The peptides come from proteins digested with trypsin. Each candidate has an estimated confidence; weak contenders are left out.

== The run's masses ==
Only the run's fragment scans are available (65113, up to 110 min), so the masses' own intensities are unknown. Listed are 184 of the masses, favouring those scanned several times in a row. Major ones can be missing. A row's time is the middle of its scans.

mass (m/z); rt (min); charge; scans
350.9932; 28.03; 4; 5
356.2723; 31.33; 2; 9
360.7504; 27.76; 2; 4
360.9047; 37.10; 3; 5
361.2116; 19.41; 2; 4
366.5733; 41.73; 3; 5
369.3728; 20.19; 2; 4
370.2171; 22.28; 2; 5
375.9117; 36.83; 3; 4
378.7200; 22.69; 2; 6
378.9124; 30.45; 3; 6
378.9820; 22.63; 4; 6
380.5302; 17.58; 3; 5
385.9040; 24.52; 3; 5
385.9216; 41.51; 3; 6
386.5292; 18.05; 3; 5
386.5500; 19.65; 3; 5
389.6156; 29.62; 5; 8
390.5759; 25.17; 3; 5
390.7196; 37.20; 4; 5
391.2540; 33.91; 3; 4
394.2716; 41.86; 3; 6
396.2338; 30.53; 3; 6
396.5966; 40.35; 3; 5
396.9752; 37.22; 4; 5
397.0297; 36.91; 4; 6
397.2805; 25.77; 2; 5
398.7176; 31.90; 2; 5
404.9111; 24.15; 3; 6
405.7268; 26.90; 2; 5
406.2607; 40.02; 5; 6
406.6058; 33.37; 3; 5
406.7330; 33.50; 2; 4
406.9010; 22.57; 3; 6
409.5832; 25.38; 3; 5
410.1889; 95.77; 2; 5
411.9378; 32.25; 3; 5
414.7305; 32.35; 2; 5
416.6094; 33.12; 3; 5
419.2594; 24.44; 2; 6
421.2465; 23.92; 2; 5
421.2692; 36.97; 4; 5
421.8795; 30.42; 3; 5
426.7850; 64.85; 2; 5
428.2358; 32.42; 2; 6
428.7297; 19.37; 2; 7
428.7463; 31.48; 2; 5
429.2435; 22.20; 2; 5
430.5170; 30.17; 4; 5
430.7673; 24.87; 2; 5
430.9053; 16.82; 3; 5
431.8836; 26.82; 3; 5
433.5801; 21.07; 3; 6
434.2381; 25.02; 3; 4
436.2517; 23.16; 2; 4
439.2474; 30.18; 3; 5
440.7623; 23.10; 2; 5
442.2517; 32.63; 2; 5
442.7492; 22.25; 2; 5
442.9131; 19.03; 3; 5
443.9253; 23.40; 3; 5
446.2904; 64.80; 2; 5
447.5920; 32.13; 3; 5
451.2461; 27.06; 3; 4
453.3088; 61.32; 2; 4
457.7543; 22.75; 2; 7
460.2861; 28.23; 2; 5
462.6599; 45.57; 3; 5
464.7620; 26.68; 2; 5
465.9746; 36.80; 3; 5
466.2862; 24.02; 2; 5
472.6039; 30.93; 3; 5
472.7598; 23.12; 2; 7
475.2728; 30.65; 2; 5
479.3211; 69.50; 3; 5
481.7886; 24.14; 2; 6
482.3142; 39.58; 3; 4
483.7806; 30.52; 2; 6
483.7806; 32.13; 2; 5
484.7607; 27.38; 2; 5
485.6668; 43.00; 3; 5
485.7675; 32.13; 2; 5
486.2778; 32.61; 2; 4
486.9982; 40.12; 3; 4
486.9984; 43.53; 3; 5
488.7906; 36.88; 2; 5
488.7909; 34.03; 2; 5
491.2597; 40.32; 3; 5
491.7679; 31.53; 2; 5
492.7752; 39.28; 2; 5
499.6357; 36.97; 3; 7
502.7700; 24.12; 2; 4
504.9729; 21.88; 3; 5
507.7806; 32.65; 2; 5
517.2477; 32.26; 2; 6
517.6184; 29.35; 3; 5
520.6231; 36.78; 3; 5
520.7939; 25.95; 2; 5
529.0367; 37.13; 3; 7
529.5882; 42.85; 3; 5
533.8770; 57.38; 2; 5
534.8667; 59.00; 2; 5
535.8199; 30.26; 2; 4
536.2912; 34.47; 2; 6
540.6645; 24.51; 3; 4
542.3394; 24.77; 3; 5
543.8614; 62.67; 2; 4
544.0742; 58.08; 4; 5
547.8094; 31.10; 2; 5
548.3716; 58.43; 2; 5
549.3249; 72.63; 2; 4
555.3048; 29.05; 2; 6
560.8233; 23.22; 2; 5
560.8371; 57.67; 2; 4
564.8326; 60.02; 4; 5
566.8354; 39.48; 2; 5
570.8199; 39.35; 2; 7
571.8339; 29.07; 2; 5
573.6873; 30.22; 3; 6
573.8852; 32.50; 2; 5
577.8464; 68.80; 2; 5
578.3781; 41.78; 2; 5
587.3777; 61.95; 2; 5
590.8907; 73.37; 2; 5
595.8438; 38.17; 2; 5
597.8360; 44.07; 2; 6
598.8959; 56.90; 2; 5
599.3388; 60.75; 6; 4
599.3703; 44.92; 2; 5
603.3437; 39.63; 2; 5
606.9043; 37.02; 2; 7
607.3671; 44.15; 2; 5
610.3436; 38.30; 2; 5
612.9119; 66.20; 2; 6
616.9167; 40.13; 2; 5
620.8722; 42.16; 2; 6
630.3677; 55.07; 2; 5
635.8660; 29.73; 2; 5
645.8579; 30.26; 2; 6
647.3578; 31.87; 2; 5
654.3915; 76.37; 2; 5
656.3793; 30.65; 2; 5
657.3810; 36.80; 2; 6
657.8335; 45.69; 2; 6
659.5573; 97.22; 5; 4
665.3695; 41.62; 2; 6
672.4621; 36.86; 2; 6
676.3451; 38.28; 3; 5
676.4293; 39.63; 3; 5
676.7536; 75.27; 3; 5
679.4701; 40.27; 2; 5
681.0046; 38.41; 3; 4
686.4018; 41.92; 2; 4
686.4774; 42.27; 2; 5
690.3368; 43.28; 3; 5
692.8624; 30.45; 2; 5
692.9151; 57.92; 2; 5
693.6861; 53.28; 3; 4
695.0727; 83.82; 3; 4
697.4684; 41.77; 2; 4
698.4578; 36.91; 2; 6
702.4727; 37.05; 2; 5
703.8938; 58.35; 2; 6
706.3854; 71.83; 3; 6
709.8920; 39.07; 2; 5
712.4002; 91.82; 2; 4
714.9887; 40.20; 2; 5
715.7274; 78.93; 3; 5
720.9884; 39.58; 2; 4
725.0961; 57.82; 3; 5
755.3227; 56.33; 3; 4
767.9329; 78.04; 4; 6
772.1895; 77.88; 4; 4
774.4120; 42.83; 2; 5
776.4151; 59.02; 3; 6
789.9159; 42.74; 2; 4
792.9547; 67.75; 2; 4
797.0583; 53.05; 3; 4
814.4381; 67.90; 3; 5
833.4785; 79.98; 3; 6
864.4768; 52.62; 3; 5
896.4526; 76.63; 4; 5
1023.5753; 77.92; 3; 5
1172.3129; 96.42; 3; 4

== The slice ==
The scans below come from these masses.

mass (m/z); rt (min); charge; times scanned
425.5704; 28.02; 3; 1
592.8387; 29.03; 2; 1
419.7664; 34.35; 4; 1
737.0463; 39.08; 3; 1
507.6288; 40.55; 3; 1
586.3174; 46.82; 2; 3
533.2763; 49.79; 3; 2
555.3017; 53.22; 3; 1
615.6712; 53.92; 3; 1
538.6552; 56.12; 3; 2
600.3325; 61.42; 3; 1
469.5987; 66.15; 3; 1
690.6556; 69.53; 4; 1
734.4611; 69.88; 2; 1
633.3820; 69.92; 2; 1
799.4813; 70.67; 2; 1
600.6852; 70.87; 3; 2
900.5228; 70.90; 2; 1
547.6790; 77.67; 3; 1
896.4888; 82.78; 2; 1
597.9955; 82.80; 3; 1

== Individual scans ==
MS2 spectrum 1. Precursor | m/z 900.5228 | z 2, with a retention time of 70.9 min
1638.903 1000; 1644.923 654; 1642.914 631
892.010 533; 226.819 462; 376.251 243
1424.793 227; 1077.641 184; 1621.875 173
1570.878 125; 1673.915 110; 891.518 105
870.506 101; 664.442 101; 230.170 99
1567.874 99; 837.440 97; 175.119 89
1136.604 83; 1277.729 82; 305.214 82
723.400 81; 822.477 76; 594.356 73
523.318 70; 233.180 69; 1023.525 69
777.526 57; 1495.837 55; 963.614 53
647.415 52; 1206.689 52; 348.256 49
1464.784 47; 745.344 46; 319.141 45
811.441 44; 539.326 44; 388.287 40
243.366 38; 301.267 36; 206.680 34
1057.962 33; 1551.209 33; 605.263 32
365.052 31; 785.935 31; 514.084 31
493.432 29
Top candidate: (tmtpro)-AFAENWLGK(tmtpro)R 99%
Assignments: y1 +R = 175.119; y3 +GK(tmtpro) = 664.442; y4 +L = 777.526; y6 +NW = 1077.641; y6++ = 539.326; y7 +E = 1206.689; y8 +A = 1277.729; y9 +F = 1424.793; b1 +(tmtpro)-A = 376.251; b2 +F = 523.318; b3 +A = 594.356; b4 +E = 723.400; b5 +N = 837.440; b6 +W = 1023.525; b7 +L = 1136.604; y3-NH3 = 647.415; a1 = 348.256; precursor-H2O++ = 891.518; precursor-NH3++ = 892.010; intact tag = 305.214

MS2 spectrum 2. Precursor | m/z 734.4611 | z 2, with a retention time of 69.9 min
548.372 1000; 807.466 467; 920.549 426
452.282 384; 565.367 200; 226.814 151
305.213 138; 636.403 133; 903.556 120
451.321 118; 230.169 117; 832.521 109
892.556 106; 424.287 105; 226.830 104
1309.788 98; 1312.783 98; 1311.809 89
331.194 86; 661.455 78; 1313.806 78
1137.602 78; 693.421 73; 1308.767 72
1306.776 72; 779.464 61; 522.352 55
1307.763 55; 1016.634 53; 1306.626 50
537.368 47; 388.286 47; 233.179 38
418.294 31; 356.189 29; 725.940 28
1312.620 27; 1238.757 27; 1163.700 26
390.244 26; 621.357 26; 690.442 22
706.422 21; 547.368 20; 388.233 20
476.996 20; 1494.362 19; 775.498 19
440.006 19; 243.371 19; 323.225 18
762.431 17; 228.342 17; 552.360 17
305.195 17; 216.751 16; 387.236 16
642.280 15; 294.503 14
Top candidate: (tmtpro)-FIAGNIPK(tmtpro) 99%
Assignments: y1 +K(tmtpro) = 451.321; y2 +P = 548.372; y3 +I = 661.455; y4 +N = 775.498; y5 +G = 832.521; y6 +A = 903.556; y7 +I = 1016.634; b1 +(tmtpro)-F = 452.282; b2 +I = 565.367; b3 +A = 636.403; b4 +G = 693.421; b5 +N = 807.466; b6 +I = 920.549; a1 = 424.287; a2 = 537.368; a6 = 892.556; internal IAGN = 356.189; intact tag = 305.213

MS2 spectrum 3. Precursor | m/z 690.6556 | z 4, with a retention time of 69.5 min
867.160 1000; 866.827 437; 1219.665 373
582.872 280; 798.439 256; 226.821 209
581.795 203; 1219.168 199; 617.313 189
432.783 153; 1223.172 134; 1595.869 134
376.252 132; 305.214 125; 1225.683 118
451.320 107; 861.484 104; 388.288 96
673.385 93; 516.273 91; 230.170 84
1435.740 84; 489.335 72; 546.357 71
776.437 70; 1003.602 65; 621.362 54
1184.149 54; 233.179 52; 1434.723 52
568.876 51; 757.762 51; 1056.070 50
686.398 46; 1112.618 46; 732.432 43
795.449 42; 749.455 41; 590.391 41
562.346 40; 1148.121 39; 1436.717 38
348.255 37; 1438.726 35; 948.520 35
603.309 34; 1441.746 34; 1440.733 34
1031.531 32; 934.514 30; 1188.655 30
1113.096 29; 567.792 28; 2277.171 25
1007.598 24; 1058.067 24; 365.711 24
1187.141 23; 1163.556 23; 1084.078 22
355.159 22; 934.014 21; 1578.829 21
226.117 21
Top candidate: (tmtpro)-ALGWK(tmtpro)PQETFESGIRK(tmtpro) 99%
Assignments: y1 +K(tmtpro) = 451.320; y5++ = 432.783; y8++ +TFE = 621.362; y11 +PQE = 1595.869; y11++ = 798.439; y14+++ +GWK(tmtpro) = 757.762; y15+++ +L = 795.449; b1 +(tmtpro)-A = 376.252; b2 +L = 489.335; b3 +G = 546.357; b4 +W = 732.432; b5++ +K(tmtpro) = 582.872; b11++ = 948.520; y2-NH3 = 590.391; y11-NH3 = 1578.829; a1 = 348.255; precursor-NH3++++ = 686.398; internal PQE = 355.159; intact tag = 305.214

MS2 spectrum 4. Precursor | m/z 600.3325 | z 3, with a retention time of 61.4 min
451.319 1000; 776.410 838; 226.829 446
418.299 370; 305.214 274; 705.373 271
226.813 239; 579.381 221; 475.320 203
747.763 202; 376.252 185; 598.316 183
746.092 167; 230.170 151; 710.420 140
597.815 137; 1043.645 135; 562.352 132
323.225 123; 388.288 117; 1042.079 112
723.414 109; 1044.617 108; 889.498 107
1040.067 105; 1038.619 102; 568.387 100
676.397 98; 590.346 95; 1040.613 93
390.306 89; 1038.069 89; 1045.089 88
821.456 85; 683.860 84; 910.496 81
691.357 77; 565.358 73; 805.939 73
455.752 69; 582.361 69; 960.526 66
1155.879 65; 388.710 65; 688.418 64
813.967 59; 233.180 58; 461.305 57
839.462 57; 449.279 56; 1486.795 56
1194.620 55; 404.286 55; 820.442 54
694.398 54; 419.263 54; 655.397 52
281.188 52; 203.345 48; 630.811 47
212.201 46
Top candidate: (tmtpro)-AVN(deam)DAIAEMQK(tmtpro) 99%
Assignments: y1 +K(tmtpro) = 451.319; y2 +Q = 579.381; y3 +M = 710.420; y4 +E = 839.462; y5 +A = 910.496; y5++ = 455.752; b1 +(tmtpro)-A = 376.252; b2 +V = 475.320; b3 +N(deam) = 590.346; b4 +D = 705.373; b5 +A = 776.410; b6 +I = 889.498; b7 +A = 960.526; y4-H2O = 821.456; a3 = 562.352; intact tag = 305.214

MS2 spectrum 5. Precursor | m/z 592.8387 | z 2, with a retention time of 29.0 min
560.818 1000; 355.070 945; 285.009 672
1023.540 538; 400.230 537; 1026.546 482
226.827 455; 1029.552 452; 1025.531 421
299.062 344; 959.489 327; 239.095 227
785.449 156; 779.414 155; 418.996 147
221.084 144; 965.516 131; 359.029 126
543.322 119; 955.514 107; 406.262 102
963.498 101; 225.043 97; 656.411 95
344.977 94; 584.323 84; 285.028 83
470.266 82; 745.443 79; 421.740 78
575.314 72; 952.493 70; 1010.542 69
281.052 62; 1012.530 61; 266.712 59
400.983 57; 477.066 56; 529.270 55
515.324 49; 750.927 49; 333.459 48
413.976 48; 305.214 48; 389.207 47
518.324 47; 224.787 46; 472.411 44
Top candidate: (tmtpro)-THIEGPAR 99%
Assignments: y4 = 400.230; y5 +E = 529.270; y7 +HI = 779.414; b1 +(tmtpro)-T = 406.262; b2 +H = 543.322; b3 +I = 656.411; b4 +E = 785.449; b5++ +G = 421.740; b6++ +P = 470.266; a2 = 515.324; precursor-NH3++ = 584.323; intact tag = 305.214

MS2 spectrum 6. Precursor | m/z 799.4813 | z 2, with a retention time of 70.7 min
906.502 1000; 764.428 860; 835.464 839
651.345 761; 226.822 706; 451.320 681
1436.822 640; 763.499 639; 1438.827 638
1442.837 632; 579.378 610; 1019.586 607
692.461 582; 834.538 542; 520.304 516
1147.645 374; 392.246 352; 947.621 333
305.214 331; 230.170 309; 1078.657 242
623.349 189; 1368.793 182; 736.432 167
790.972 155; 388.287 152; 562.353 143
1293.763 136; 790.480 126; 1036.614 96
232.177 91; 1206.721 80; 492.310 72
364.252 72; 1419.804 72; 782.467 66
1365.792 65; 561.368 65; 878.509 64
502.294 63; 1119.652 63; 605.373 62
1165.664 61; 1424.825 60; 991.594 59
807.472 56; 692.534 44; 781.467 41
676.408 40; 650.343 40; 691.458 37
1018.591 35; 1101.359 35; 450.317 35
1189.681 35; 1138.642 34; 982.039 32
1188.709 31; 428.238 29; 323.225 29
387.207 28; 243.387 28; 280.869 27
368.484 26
Top candidate: (tmtpro)-SQMLAALQK(tmtpro) 99%
Assignments: y1 +K(tmtpro) = 451.320; y2 +Q = 579.378; y3 +L = 692.461; y4 +A = 763.499; y5 +A = 834.538; y6 +L = 947.621; y7 +M = 1078.657; y8 +Q = 1206.721; b1 +(tmtpro)-S = 392.246; b2 +Q = 520.304; b3 +M = 651.345; b4 +L = 764.428; b5 +A = 835.464; b6 +A = 906.502; b7 +L = 1019.586; b8 +Q = 1147.645; y2-H2O = 561.368; y2-NH3 = 562.353; y8-NH3 = 1189.681; b2-H2O = 502.294; a1 = 364.252; a2 = 492.310; a3 = 623.349; a4 = 736.432; a5 = 807.472; a6 = 878.509; a7 = 991.594; a8 = 1119.652; precursor-H2O++ = 790.480; precursor-NH3++ = 790.972; internal MLAA = 387.207; intact tag = 305.214

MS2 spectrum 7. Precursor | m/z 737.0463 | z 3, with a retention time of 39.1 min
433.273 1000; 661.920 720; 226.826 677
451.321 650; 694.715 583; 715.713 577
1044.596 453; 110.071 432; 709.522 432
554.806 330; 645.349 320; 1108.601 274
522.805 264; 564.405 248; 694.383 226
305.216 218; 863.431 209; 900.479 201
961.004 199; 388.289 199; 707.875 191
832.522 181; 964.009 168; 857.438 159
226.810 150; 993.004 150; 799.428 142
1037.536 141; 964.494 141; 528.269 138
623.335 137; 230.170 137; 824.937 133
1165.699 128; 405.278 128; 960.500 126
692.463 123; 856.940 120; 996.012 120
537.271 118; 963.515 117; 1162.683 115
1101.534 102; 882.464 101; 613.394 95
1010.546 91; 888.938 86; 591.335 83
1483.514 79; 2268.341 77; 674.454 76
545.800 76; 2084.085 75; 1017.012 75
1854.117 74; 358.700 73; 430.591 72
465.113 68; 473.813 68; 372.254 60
Top candidate: (tmtpro)-QPDAM(ox)THPDGM(ox)QIK(tmtpro) 99%
Assignments: y1 +K(tmtpro) = 451.321; y2 +I = 564.405; y3 +Q = 692.463; y7 = 1108.601; y7++ = 554.806; y8++ +H = 623.335; y13++ = 888.938; b1 +(tmtpro)-Q = 433.273; b3 +PD = 645.349; b5 +AM(ox) = 863.431; b7 +TH = 1101.534; y3-H2O = 674.454; y5-CH4SO = 832.522; y7-CH4SO = 1044.596; y7-CH4SO++ = 522.805; y7-H2O++ = 545.800; y8-CH4SO++ = 591.335; y13-CH4SO++ = 856.940; b5-CH4SO = 799.428; b6-CH4SO = 900.479; b7-CH4SO = 1037.536; a1 = 405.278; precursor-CH4SO+++ = 715.713; H immonium = 110.071; intact tag = 305.216; y13-CH4SO++ M+1 = 857.438

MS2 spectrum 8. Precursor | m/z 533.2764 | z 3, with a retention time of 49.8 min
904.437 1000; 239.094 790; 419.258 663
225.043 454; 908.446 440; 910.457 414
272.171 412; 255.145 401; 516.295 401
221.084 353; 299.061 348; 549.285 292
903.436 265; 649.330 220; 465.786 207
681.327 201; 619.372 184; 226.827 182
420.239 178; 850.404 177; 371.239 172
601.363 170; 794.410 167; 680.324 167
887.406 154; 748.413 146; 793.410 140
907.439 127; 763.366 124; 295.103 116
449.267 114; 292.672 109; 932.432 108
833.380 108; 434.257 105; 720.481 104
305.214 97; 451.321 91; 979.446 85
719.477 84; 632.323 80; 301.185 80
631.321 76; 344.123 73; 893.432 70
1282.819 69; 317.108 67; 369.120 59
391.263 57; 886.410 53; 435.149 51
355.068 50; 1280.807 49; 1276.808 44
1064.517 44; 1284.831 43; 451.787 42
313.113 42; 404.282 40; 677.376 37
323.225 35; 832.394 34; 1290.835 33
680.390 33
Top candidate: (tmtpro)-NLSESNDYVPR 99%
Assignments: y2 +PR = 272.171; y3 +V = 371.239; y5 +DY = 649.330; y6 +N = 763.366; y7 +S = 850.404; y8 +E = 979.446; b1 +(tmtpro)-N = 419.258; b3 +LS = 619.372; b4 +E = 748.413; b7 +SND = 1064.517; y2-NH3 = 255.145; y4-H2O = 516.295; y5-H2O = 631.321; y7-H2O = 832.394; y7-NH3 = 833.380; b3-H2O = 601.363; a1 = 391.263; internal SND = 317.108; intact tag = 305.214

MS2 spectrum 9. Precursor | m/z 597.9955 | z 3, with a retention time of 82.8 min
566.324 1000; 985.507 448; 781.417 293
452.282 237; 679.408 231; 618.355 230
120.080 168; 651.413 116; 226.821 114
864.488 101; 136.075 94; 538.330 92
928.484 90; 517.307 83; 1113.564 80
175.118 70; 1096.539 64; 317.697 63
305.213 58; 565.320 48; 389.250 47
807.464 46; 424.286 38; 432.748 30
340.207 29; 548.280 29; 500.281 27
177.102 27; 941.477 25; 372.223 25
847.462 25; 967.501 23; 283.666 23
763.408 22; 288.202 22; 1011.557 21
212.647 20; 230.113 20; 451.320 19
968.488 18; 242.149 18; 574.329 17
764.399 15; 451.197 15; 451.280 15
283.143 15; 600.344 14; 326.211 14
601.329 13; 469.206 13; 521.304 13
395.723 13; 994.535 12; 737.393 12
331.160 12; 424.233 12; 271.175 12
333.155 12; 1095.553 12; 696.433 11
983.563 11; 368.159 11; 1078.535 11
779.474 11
Top candidate: (tmtpro)-FNIQGFYTQTLR 99%
Assignments: y1 +R = 175.118; y2 +L = 288.202; y3 +T = 389.250; y4 +Q = 517.307; y5 +T = 618.355; y6 +Y = 781.417; y7 +F = 928.484; y8 +G = 985.507; y9 +Q = 1113.564; b1 +(tmtpro)-F = 452.282; b2 +N = 566.324; b3 +I = 679.408; b4 +Q = 807.464; b5 +G = 864.488; b6 +F = 1011.557; y2-NH3 = 271.175; y3-NH3 = 372.223; y4-NH3 = 500.281; y5-H2O = 600.344; y5-NH3 = 601.329; y6-H2O = 763.408; y8-H2O = 967.501; y8-NH3 = 968.488; y9-H2O = 1095.553; y9-NH3 = 1096.539; y9-H2O++ = 548.280; b5-NH3 = 847.462; b6-NH3 = 994.535; a1 = 424.286; a2 = 538.330; a3 = 651.413; a4 = 779.474; a6 = 983.563; internal TQ = 230.113; internal IQ = 242.149; internal TQT = 331.160; internal QGF = 333.155; internal GFY = 368.159; internal GFYT = 469.206; F immonium = 120.080; Y immonium = 136.075; intact tag = 305.213

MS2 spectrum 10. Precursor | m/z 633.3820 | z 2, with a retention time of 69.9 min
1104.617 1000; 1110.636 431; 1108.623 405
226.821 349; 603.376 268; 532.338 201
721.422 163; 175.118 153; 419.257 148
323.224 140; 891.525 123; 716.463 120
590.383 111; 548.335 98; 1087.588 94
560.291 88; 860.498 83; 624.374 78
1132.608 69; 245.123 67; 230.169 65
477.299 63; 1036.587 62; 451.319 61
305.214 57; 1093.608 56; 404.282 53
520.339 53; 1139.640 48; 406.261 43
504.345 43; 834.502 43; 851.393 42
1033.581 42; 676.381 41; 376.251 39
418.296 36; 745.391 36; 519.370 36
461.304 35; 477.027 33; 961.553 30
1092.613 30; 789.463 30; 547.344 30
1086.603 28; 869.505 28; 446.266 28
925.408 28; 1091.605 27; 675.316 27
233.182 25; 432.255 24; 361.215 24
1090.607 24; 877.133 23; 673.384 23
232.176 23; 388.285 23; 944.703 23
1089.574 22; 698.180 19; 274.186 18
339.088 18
Top candidate: (tmtpro)-TALMLGISR 99%
Assignments: y1 +R = 175.118; y4 +GIS = 432.255; y6 +ML = 676.381; y7 +L = 789.463; y8 +A = 860.498; b1 +(tmtpro)-T = 406.261; b2 +A = 477.299; b3 +L = 590.383; b4 +M = 721.422; b5 +L = 834.502; b6 +G = 891.525; y2-NH3 = 245.123; precursor-H2O++ = 624.374; intact tag = 305.214

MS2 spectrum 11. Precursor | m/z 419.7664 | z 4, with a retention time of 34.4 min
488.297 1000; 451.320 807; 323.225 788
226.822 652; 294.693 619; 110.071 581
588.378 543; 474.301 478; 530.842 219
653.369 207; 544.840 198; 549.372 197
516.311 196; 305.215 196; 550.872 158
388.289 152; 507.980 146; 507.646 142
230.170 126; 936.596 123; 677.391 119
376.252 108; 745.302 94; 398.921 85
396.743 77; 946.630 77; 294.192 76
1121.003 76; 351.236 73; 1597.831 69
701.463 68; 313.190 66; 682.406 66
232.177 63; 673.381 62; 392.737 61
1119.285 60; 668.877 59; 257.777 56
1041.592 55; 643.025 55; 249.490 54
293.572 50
Top candidate: none found

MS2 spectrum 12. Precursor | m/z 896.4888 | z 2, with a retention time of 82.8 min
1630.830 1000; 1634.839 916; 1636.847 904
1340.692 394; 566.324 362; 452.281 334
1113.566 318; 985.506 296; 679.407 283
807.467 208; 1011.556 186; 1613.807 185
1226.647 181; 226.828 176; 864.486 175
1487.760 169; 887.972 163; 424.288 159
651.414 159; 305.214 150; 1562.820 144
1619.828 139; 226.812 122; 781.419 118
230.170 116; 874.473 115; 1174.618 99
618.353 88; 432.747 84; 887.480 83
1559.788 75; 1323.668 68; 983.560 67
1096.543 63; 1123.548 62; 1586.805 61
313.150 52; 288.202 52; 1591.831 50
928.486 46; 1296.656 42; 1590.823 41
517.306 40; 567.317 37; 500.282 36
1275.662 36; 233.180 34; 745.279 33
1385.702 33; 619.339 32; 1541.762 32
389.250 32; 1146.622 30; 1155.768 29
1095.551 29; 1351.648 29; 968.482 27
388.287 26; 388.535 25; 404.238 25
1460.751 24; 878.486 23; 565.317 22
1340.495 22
The same neutral mass as scan 9, at another charge and at about the same time. The peaks in common include scan 9's y2, y3, y4, y5, y6, y7, y8 and y9.
Top candidate: (tmtpro)-FNIQGFYTQTLR 99%
Assignments: y2 +LR = 288.202; y3 +T = 389.250; y4 +Q = 517.306; y5 +T = 618.353; y6 +Y = 781.419; y7 +F = 928.486; y8 +G = 985.506; y9 +Q = 1113.566; y10 +I = 1226.647; y11 +N = 1340.692; b1 +(tmtpro)-F = 452.281; b2 +N = 566.324; b3 +I = 679.407; b4 +Q = 807.467; b5 +G = 864.486; b6 +F = 1011.556; b7 +Y = 1174.618; b8 +T = 1275.662; y4-NH3 = 500.282; y8-NH3 = 968.482; y9-H2O = 1095.551; y9-NH3 = 1096.543; y11-NH3 = 1323.668; b9-H2O = 1385.702; a1 = 424.288; a3 = 651.414; a6 = 983.560; a7 = 1146.622; precursor-H2O++ = 887.480; precursor-NH3++ = 887.972; intact tag = 305.214

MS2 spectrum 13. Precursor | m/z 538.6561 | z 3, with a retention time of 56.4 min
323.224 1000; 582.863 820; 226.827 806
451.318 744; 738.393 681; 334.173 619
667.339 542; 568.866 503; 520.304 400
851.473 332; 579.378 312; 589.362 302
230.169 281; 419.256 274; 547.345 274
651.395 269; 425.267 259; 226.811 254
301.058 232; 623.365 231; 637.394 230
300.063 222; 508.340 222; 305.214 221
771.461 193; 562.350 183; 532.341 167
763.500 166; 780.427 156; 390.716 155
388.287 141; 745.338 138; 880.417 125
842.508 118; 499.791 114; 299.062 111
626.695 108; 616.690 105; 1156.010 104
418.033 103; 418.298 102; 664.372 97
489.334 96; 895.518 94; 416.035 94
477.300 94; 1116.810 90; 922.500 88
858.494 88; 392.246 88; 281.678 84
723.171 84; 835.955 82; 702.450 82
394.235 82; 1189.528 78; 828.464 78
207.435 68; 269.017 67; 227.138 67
Against scan 6, the neutral mass is about 16.00 Da heavier. Shared peaks include that scan's b1, b2, y1, y2 and y4. Shifted by that mass: scan 6's b3 to 667.339, b4 to 780.427, b6 to 922.500.
Top candidate: (tmtpro)-SQM(ox)LAALQK(tmtpro) 99%
Assignments: y1 +K(tmtpro) = 451.318; y2 +Q = 579.378; y4 +AL = 763.500; b1 +(tmtpro)-S = 392.246; b2 +Q = 520.304; b3 +M(ox) = 667.339; b4 +L = 780.427; b6 +AA = 922.500; y2-NH3 = 562.350; y2-NH3++ = 281.678; intact tag = 305.214

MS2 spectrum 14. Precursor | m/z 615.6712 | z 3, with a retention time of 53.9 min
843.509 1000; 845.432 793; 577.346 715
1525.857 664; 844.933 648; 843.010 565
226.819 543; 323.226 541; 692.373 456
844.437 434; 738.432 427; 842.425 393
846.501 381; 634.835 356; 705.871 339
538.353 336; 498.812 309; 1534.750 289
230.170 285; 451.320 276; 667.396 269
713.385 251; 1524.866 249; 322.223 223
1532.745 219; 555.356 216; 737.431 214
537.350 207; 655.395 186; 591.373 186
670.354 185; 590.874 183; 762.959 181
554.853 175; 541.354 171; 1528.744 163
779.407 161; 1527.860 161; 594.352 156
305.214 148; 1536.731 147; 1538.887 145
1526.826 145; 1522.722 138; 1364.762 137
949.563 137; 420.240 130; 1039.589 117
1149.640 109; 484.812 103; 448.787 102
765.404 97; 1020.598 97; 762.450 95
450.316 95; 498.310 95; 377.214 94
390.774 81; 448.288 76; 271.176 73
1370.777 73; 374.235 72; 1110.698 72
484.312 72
Top candidate: (tmtpro)-DEGK(tmtpro)DDAAFLR 99%
Assignments: y5 = 577.346; y6 +D = 692.373; y10++ = 713.385; b1 +(tmtpro)-D = 420.240; b6++ = 634.835; b7++ +A = 670.354; b8++ +A = 705.871; b9++ +F = 779.407; y2-NH3 = 271.176; b4-H2O = 1020.598; intact tag = 305.214

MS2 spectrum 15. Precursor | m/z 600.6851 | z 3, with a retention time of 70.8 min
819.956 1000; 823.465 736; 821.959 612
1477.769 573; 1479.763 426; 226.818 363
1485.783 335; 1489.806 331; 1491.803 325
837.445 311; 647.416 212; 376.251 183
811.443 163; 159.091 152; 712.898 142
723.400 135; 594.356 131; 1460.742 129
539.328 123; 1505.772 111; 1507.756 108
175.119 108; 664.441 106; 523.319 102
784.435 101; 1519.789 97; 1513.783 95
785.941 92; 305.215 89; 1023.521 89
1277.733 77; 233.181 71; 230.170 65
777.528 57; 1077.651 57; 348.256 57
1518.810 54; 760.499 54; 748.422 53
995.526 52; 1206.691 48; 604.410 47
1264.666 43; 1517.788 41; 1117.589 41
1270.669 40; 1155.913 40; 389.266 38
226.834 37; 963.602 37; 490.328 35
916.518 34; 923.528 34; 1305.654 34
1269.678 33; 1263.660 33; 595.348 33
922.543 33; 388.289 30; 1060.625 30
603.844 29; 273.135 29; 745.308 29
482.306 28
Same neutral mass as scan 1, at another charge and at about the same time. Recurring here: scan 1's b6, y1, y3, y4, y6, y6++, y7 and y8.
Top candidate: (tmtpro)-AFAENWLGK(tmtpro)R 99%
Assignments: y1 +R = 175.119; y3 +GK(tmtpro) = 664.441; y4 +L = 777.528; y4++ = 389.266; y5 +W = 963.602; y5++ = 482.306; y6 +N = 1077.651; y6++ = 539.328; y7 +E = 1206.691; y7++ = 603.844; y8 +A = 1277.733; y9++ +F = 712.898; b1 +(tmtpro)-A = 376.251; b2 +F = 523.319; b3 +A = 594.356; b4 +E = 723.400; b5 +N = 837.445; b6 +W = 1023.521; y3-NH3 = 647.416; y4-NH3 = 760.499; y6-NH3 = 1060.625; a1 = 348.256; a6 = 995.526; W immonium = 159.091; intact tag = 305.215

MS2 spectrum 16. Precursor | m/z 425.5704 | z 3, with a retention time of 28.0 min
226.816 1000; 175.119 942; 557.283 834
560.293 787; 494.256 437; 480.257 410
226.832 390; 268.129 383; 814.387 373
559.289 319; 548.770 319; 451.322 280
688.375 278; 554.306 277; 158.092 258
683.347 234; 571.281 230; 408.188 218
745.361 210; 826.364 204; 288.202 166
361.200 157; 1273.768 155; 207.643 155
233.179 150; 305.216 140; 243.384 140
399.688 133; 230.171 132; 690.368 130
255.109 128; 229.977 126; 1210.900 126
Top candidate: (tmtpro)-RMEEHLR 90%
Assignments: y1 +R = 175.119; y2 +L = 288.202; y4 +EH = 554.306; y5 +E = 683.347; y6 +M = 814.387; b3++ +(tmtpro)-RME = 361.200; b5++ +EH = 494.256; y1-NH3 = 158.092; intact tag = 305.216

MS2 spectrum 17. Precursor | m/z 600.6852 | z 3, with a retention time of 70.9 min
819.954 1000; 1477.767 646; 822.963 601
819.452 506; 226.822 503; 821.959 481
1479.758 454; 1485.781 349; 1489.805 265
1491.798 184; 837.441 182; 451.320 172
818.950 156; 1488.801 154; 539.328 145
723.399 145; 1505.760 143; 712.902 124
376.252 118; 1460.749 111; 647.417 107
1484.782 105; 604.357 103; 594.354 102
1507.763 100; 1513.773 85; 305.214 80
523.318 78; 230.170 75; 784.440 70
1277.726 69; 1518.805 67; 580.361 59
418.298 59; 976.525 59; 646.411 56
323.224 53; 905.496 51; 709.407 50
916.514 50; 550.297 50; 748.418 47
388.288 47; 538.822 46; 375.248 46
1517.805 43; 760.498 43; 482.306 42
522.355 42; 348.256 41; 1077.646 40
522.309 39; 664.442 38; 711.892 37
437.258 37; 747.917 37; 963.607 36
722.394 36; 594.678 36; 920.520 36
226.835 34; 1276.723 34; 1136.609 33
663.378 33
The same precursor as scan 15 and at about the same time. Shared peaks include that scan's b5, y3, y5, y5++, y6, y6++, y8 and y9++.
Top candidate: (tmtpro)-AFAENWLGK(tmtpro)R 99%
Assignments: y3 +GK(tmtpro)R = 664.442; y5 +WL = 963.607; y5++ = 482.306; y6 +N = 1077.646; y6++ = 539.328; y8 +AE = 1277.726; y9++ +F = 712.902; b1 +(tmtpro)-A = 376.252; b2 +F = 523.318; b3 +A = 594.354; b4 +E = 723.399; b5 +N = 837.441; b7 +WL = 1136.609; y3-NH3 = 647.417; y4-NH3 = 760.498; a1 = 348.256; precursor-H2O+++ = 594.678; intact tag = 305.214

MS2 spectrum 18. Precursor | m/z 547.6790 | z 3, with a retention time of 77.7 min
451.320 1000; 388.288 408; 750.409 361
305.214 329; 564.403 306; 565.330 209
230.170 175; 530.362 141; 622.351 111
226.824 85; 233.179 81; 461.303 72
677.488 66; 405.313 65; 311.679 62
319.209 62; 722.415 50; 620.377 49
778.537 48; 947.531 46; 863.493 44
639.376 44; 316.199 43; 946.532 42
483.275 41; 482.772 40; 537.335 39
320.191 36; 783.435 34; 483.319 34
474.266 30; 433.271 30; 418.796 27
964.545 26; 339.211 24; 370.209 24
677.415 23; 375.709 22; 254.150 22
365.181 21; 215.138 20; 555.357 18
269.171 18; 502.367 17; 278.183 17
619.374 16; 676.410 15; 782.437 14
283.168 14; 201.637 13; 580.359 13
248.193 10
Top candidate: (tmtpro)-PYGQITLLK(tmtpro) 99%
Assignments: y1 +K(tmtpro) = 451.320; y2 +L = 564.403; y3 +L = 677.488; y4 +T = 778.537; b2 +(tmtpro)-PY = 565.330; b3 +G = 622.351; b4 +Q = 750.409; b5 +I = 863.493; b6 +T = 964.545; b6-H2O = 946.532; a2 = 537.335; a4 = 722.415; internal IT = 215.138; intact tag = 305.214; b6-H2O M+1 = 947.531

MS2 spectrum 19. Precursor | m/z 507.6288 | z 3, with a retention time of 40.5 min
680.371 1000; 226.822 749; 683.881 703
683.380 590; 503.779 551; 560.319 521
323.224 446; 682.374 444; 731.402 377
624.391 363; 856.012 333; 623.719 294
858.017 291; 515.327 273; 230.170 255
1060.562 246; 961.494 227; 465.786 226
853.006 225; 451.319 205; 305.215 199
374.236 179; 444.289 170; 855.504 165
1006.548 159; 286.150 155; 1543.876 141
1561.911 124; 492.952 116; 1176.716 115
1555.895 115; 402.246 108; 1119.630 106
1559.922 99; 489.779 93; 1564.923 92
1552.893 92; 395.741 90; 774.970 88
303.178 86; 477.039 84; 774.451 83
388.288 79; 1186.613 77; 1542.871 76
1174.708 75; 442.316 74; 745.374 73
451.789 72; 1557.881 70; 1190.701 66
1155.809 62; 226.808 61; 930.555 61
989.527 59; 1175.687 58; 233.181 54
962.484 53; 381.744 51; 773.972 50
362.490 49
Top candidate: (tmtpro)-RVTESELVQR 99%
Assignments: y2 +QR = 303.178; y3 +V = 402.246; y4 +L = 515.327; y6 +SE = 731.402; y8 +TE = 961.494; y9 +V = 1060.562; b4++ = 395.741; b6 +SE = 1006.548; b6++ = 503.779; b7 +L = 1119.630; b7++ = 560.319; y2-NH3 = 286.150; b6-NH3 = 989.527; intact tag = 305.215

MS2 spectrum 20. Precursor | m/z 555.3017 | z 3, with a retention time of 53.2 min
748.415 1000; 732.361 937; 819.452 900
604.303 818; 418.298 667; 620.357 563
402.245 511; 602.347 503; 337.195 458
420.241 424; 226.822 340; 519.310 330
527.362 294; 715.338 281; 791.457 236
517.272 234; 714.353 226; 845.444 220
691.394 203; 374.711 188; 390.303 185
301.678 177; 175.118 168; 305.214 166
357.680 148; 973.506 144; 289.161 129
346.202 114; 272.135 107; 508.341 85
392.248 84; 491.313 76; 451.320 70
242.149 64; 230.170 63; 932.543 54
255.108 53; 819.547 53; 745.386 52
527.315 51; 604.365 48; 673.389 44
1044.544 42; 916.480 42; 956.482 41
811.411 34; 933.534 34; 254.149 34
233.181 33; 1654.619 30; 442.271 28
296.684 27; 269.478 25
Top candidate: (tmtpro)-DVTAGAIQSDINR 99%
Assignments: y1 +R = 175.118; y2 +N = 289.161; y3 +I = 402.245; y4 +D = 517.272; y5 +S = 604.303; y6 +Q = 732.361; y7 +I = 845.444; y8 +A = 916.480; y9 +G = 973.506; y10 +A = 1044.544; b1 +(tmtpro)-D = 420.241; b2 +V = 519.310; b3 +T = 620.357; b4 +A = 691.394; b5 +G = 748.415; b6 +A = 819.452; b7 +I = 932.543; y2-NH3 = 272.135; y6-H2O = 714.353; y6-NH3 = 715.338; y6-H2O++ = 357.680; y9-NH3 = 956.482; b3-H2O = 602.347; b4-H2O = 673.389; a1 = 392.248; a2 = 491.313; a6 = 791.457; internal IQ = 242.149; intact tag = 305.214

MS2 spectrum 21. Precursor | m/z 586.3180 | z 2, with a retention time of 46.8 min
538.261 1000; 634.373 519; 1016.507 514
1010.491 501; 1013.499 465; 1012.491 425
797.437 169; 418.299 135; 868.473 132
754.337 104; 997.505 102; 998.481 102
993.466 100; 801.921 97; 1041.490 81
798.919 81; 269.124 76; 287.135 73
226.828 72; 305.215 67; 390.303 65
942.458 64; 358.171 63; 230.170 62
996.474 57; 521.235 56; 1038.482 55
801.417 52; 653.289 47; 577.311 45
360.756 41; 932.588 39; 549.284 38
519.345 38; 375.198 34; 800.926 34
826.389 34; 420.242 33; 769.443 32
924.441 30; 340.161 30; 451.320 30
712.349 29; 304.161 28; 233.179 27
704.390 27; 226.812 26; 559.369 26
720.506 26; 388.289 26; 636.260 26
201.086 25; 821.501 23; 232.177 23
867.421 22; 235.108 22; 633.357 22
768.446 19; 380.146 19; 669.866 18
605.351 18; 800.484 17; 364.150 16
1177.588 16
Top candidate: (tmtpro)-ITDYAER 99%
Assignments: y2 +ER = 304.161; y3 +A = 375.198; y4 +Y = 538.261; y5 +D = 653.289; y6 +T = 754.337; b1 +(tmtpro)-I = 418.299; b2 +T = 519.345; b3 +D = 634.373; b4 +Y = 797.437; b5 +A = 868.473; y2-NH3 = 287.135; y3-NH3 = 358.171; y4-NH3 = 521.235; y5-NH3 = 636.260; a1 = 390.303; a4 = 769.443; precursor-H2O++ = 577.311; internal AE = 201.086; internal YA = 235.108; internal YAE = 364.150; internal TDY = 380.146; intact tag = 305.215
Likely co-fragmented peptide: (tmtpro)-DEYNPDK(tmtpro)LR (3+, m/z 586.66): b2 = 549.284; b3 = 712.349; y3 = 720.506; b4 = 826.389; y5 = 932.588

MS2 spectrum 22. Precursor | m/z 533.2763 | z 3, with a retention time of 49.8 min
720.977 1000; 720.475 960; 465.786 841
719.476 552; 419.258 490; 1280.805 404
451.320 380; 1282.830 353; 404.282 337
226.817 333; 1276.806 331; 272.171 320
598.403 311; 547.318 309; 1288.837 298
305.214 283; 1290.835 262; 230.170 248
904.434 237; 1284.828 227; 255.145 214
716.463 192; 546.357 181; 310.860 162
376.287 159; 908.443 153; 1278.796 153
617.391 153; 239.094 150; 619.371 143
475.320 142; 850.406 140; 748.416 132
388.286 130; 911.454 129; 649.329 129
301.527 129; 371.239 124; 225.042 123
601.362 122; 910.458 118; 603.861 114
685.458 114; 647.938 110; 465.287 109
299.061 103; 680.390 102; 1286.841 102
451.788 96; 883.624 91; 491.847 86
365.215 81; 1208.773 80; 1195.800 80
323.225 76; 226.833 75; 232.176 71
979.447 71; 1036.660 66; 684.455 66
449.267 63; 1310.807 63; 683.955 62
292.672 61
The same precursor as scan 8 and at about the same time. The peaks in common include that scan's b1, b3, b4, y2, y3, y5, y7 and y8.
Top candidate: (tmtpro)-NLSESNDYVPR 85% / another sequence or form 15%
Assignments: y2 +PR = 272.171; y3 +V = 371.239; y5 +DY = 649.329; y7 +SN = 850.406; y8 +E = 979.447; b1 +(tmtpro)-N = 419.258; b3 +LS = 619.371; b4 +E = 748.416; y2-NH3 = 255.145; b3-H2O = 601.362; intact tag = 305.214

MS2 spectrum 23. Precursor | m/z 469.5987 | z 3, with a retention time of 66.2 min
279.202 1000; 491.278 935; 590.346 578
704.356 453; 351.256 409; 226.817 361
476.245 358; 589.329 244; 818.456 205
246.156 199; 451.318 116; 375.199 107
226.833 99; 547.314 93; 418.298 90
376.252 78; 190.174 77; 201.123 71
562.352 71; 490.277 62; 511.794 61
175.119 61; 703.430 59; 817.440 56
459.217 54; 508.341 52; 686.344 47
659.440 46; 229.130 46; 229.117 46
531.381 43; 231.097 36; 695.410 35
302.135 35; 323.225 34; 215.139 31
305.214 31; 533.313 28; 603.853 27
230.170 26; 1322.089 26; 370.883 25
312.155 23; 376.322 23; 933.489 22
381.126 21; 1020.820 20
Top candidate: (tmtpro)-ADVLDITEAR 99%
Assignments: y1 +R = 175.119; y2 +A = 246.156; y3 +E = 375.199; y4 +T = 476.245; y5 +I = 589.329; y6 +D = 704.356; y7 +L = 817.440; b1 +(tmtpro)-A = 376.252; b2 +D = 491.278; b3 +V = 590.346; b4 +L = 703.430; b5 +D = 818.456; y2-NH3 = 229.130; y4-NH3 = 459.217; y6-H2O = 686.344; a3 = 562.352; internal LD-CO = 201.123; internal IT = 215.139; internal LD = 229.117; internal TE = 231.097; internal TEA = 302.135; intact tag = 305.214

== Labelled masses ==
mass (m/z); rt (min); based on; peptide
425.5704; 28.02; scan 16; (tmtpro)-RMEEHLR
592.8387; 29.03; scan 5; (tmtpro)-THIEGPAR
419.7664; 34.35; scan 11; unassigned
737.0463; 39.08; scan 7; (tmtpro)-QPDAM(ox)THPDGM(ox)QIK(tmtpro)
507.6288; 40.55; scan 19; (tmtpro)-RVTESELVQR
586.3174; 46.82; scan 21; (tmtpro)-ITDYAER
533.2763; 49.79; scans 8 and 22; (tmtpro)-NLSESNDYVPR
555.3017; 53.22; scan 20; (tmtpro)-DVTAGAIQSDINR
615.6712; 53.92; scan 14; (tmtpro)-DEGK(tmtpro)DDAAFLR
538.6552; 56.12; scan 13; (tmtpro)-SQM(ox)LAALQK(tmtpro)
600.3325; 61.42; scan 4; (tmtpro)-AVN(deam)DAIAEMQK(tmtpro)
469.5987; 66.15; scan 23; (tmtpro)-ADVLDITEAR
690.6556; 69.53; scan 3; (tmtpro)-ALGWK(tmtpro)PQETFESGIRK(tmtpro)
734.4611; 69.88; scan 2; (tmtpro)-FIAGNIPK(tmtpro)
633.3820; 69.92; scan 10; (tmtpro)-TALMLGISR
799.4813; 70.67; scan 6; (tmtpro)-SQMLAALQK(tmtpro)
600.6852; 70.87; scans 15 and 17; (tmtpro)-AFAENWLGK(tmtpro)R
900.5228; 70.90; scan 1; (tmtpro)-AFAENWLGK(tmtpro)R
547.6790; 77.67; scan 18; (tmtpro)-PYGQITLLK(tmtpro)
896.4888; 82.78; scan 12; (tmtpro)-FNIQGFYTQTLR
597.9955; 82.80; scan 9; (tmtpro)-FNIQGFYTQTLR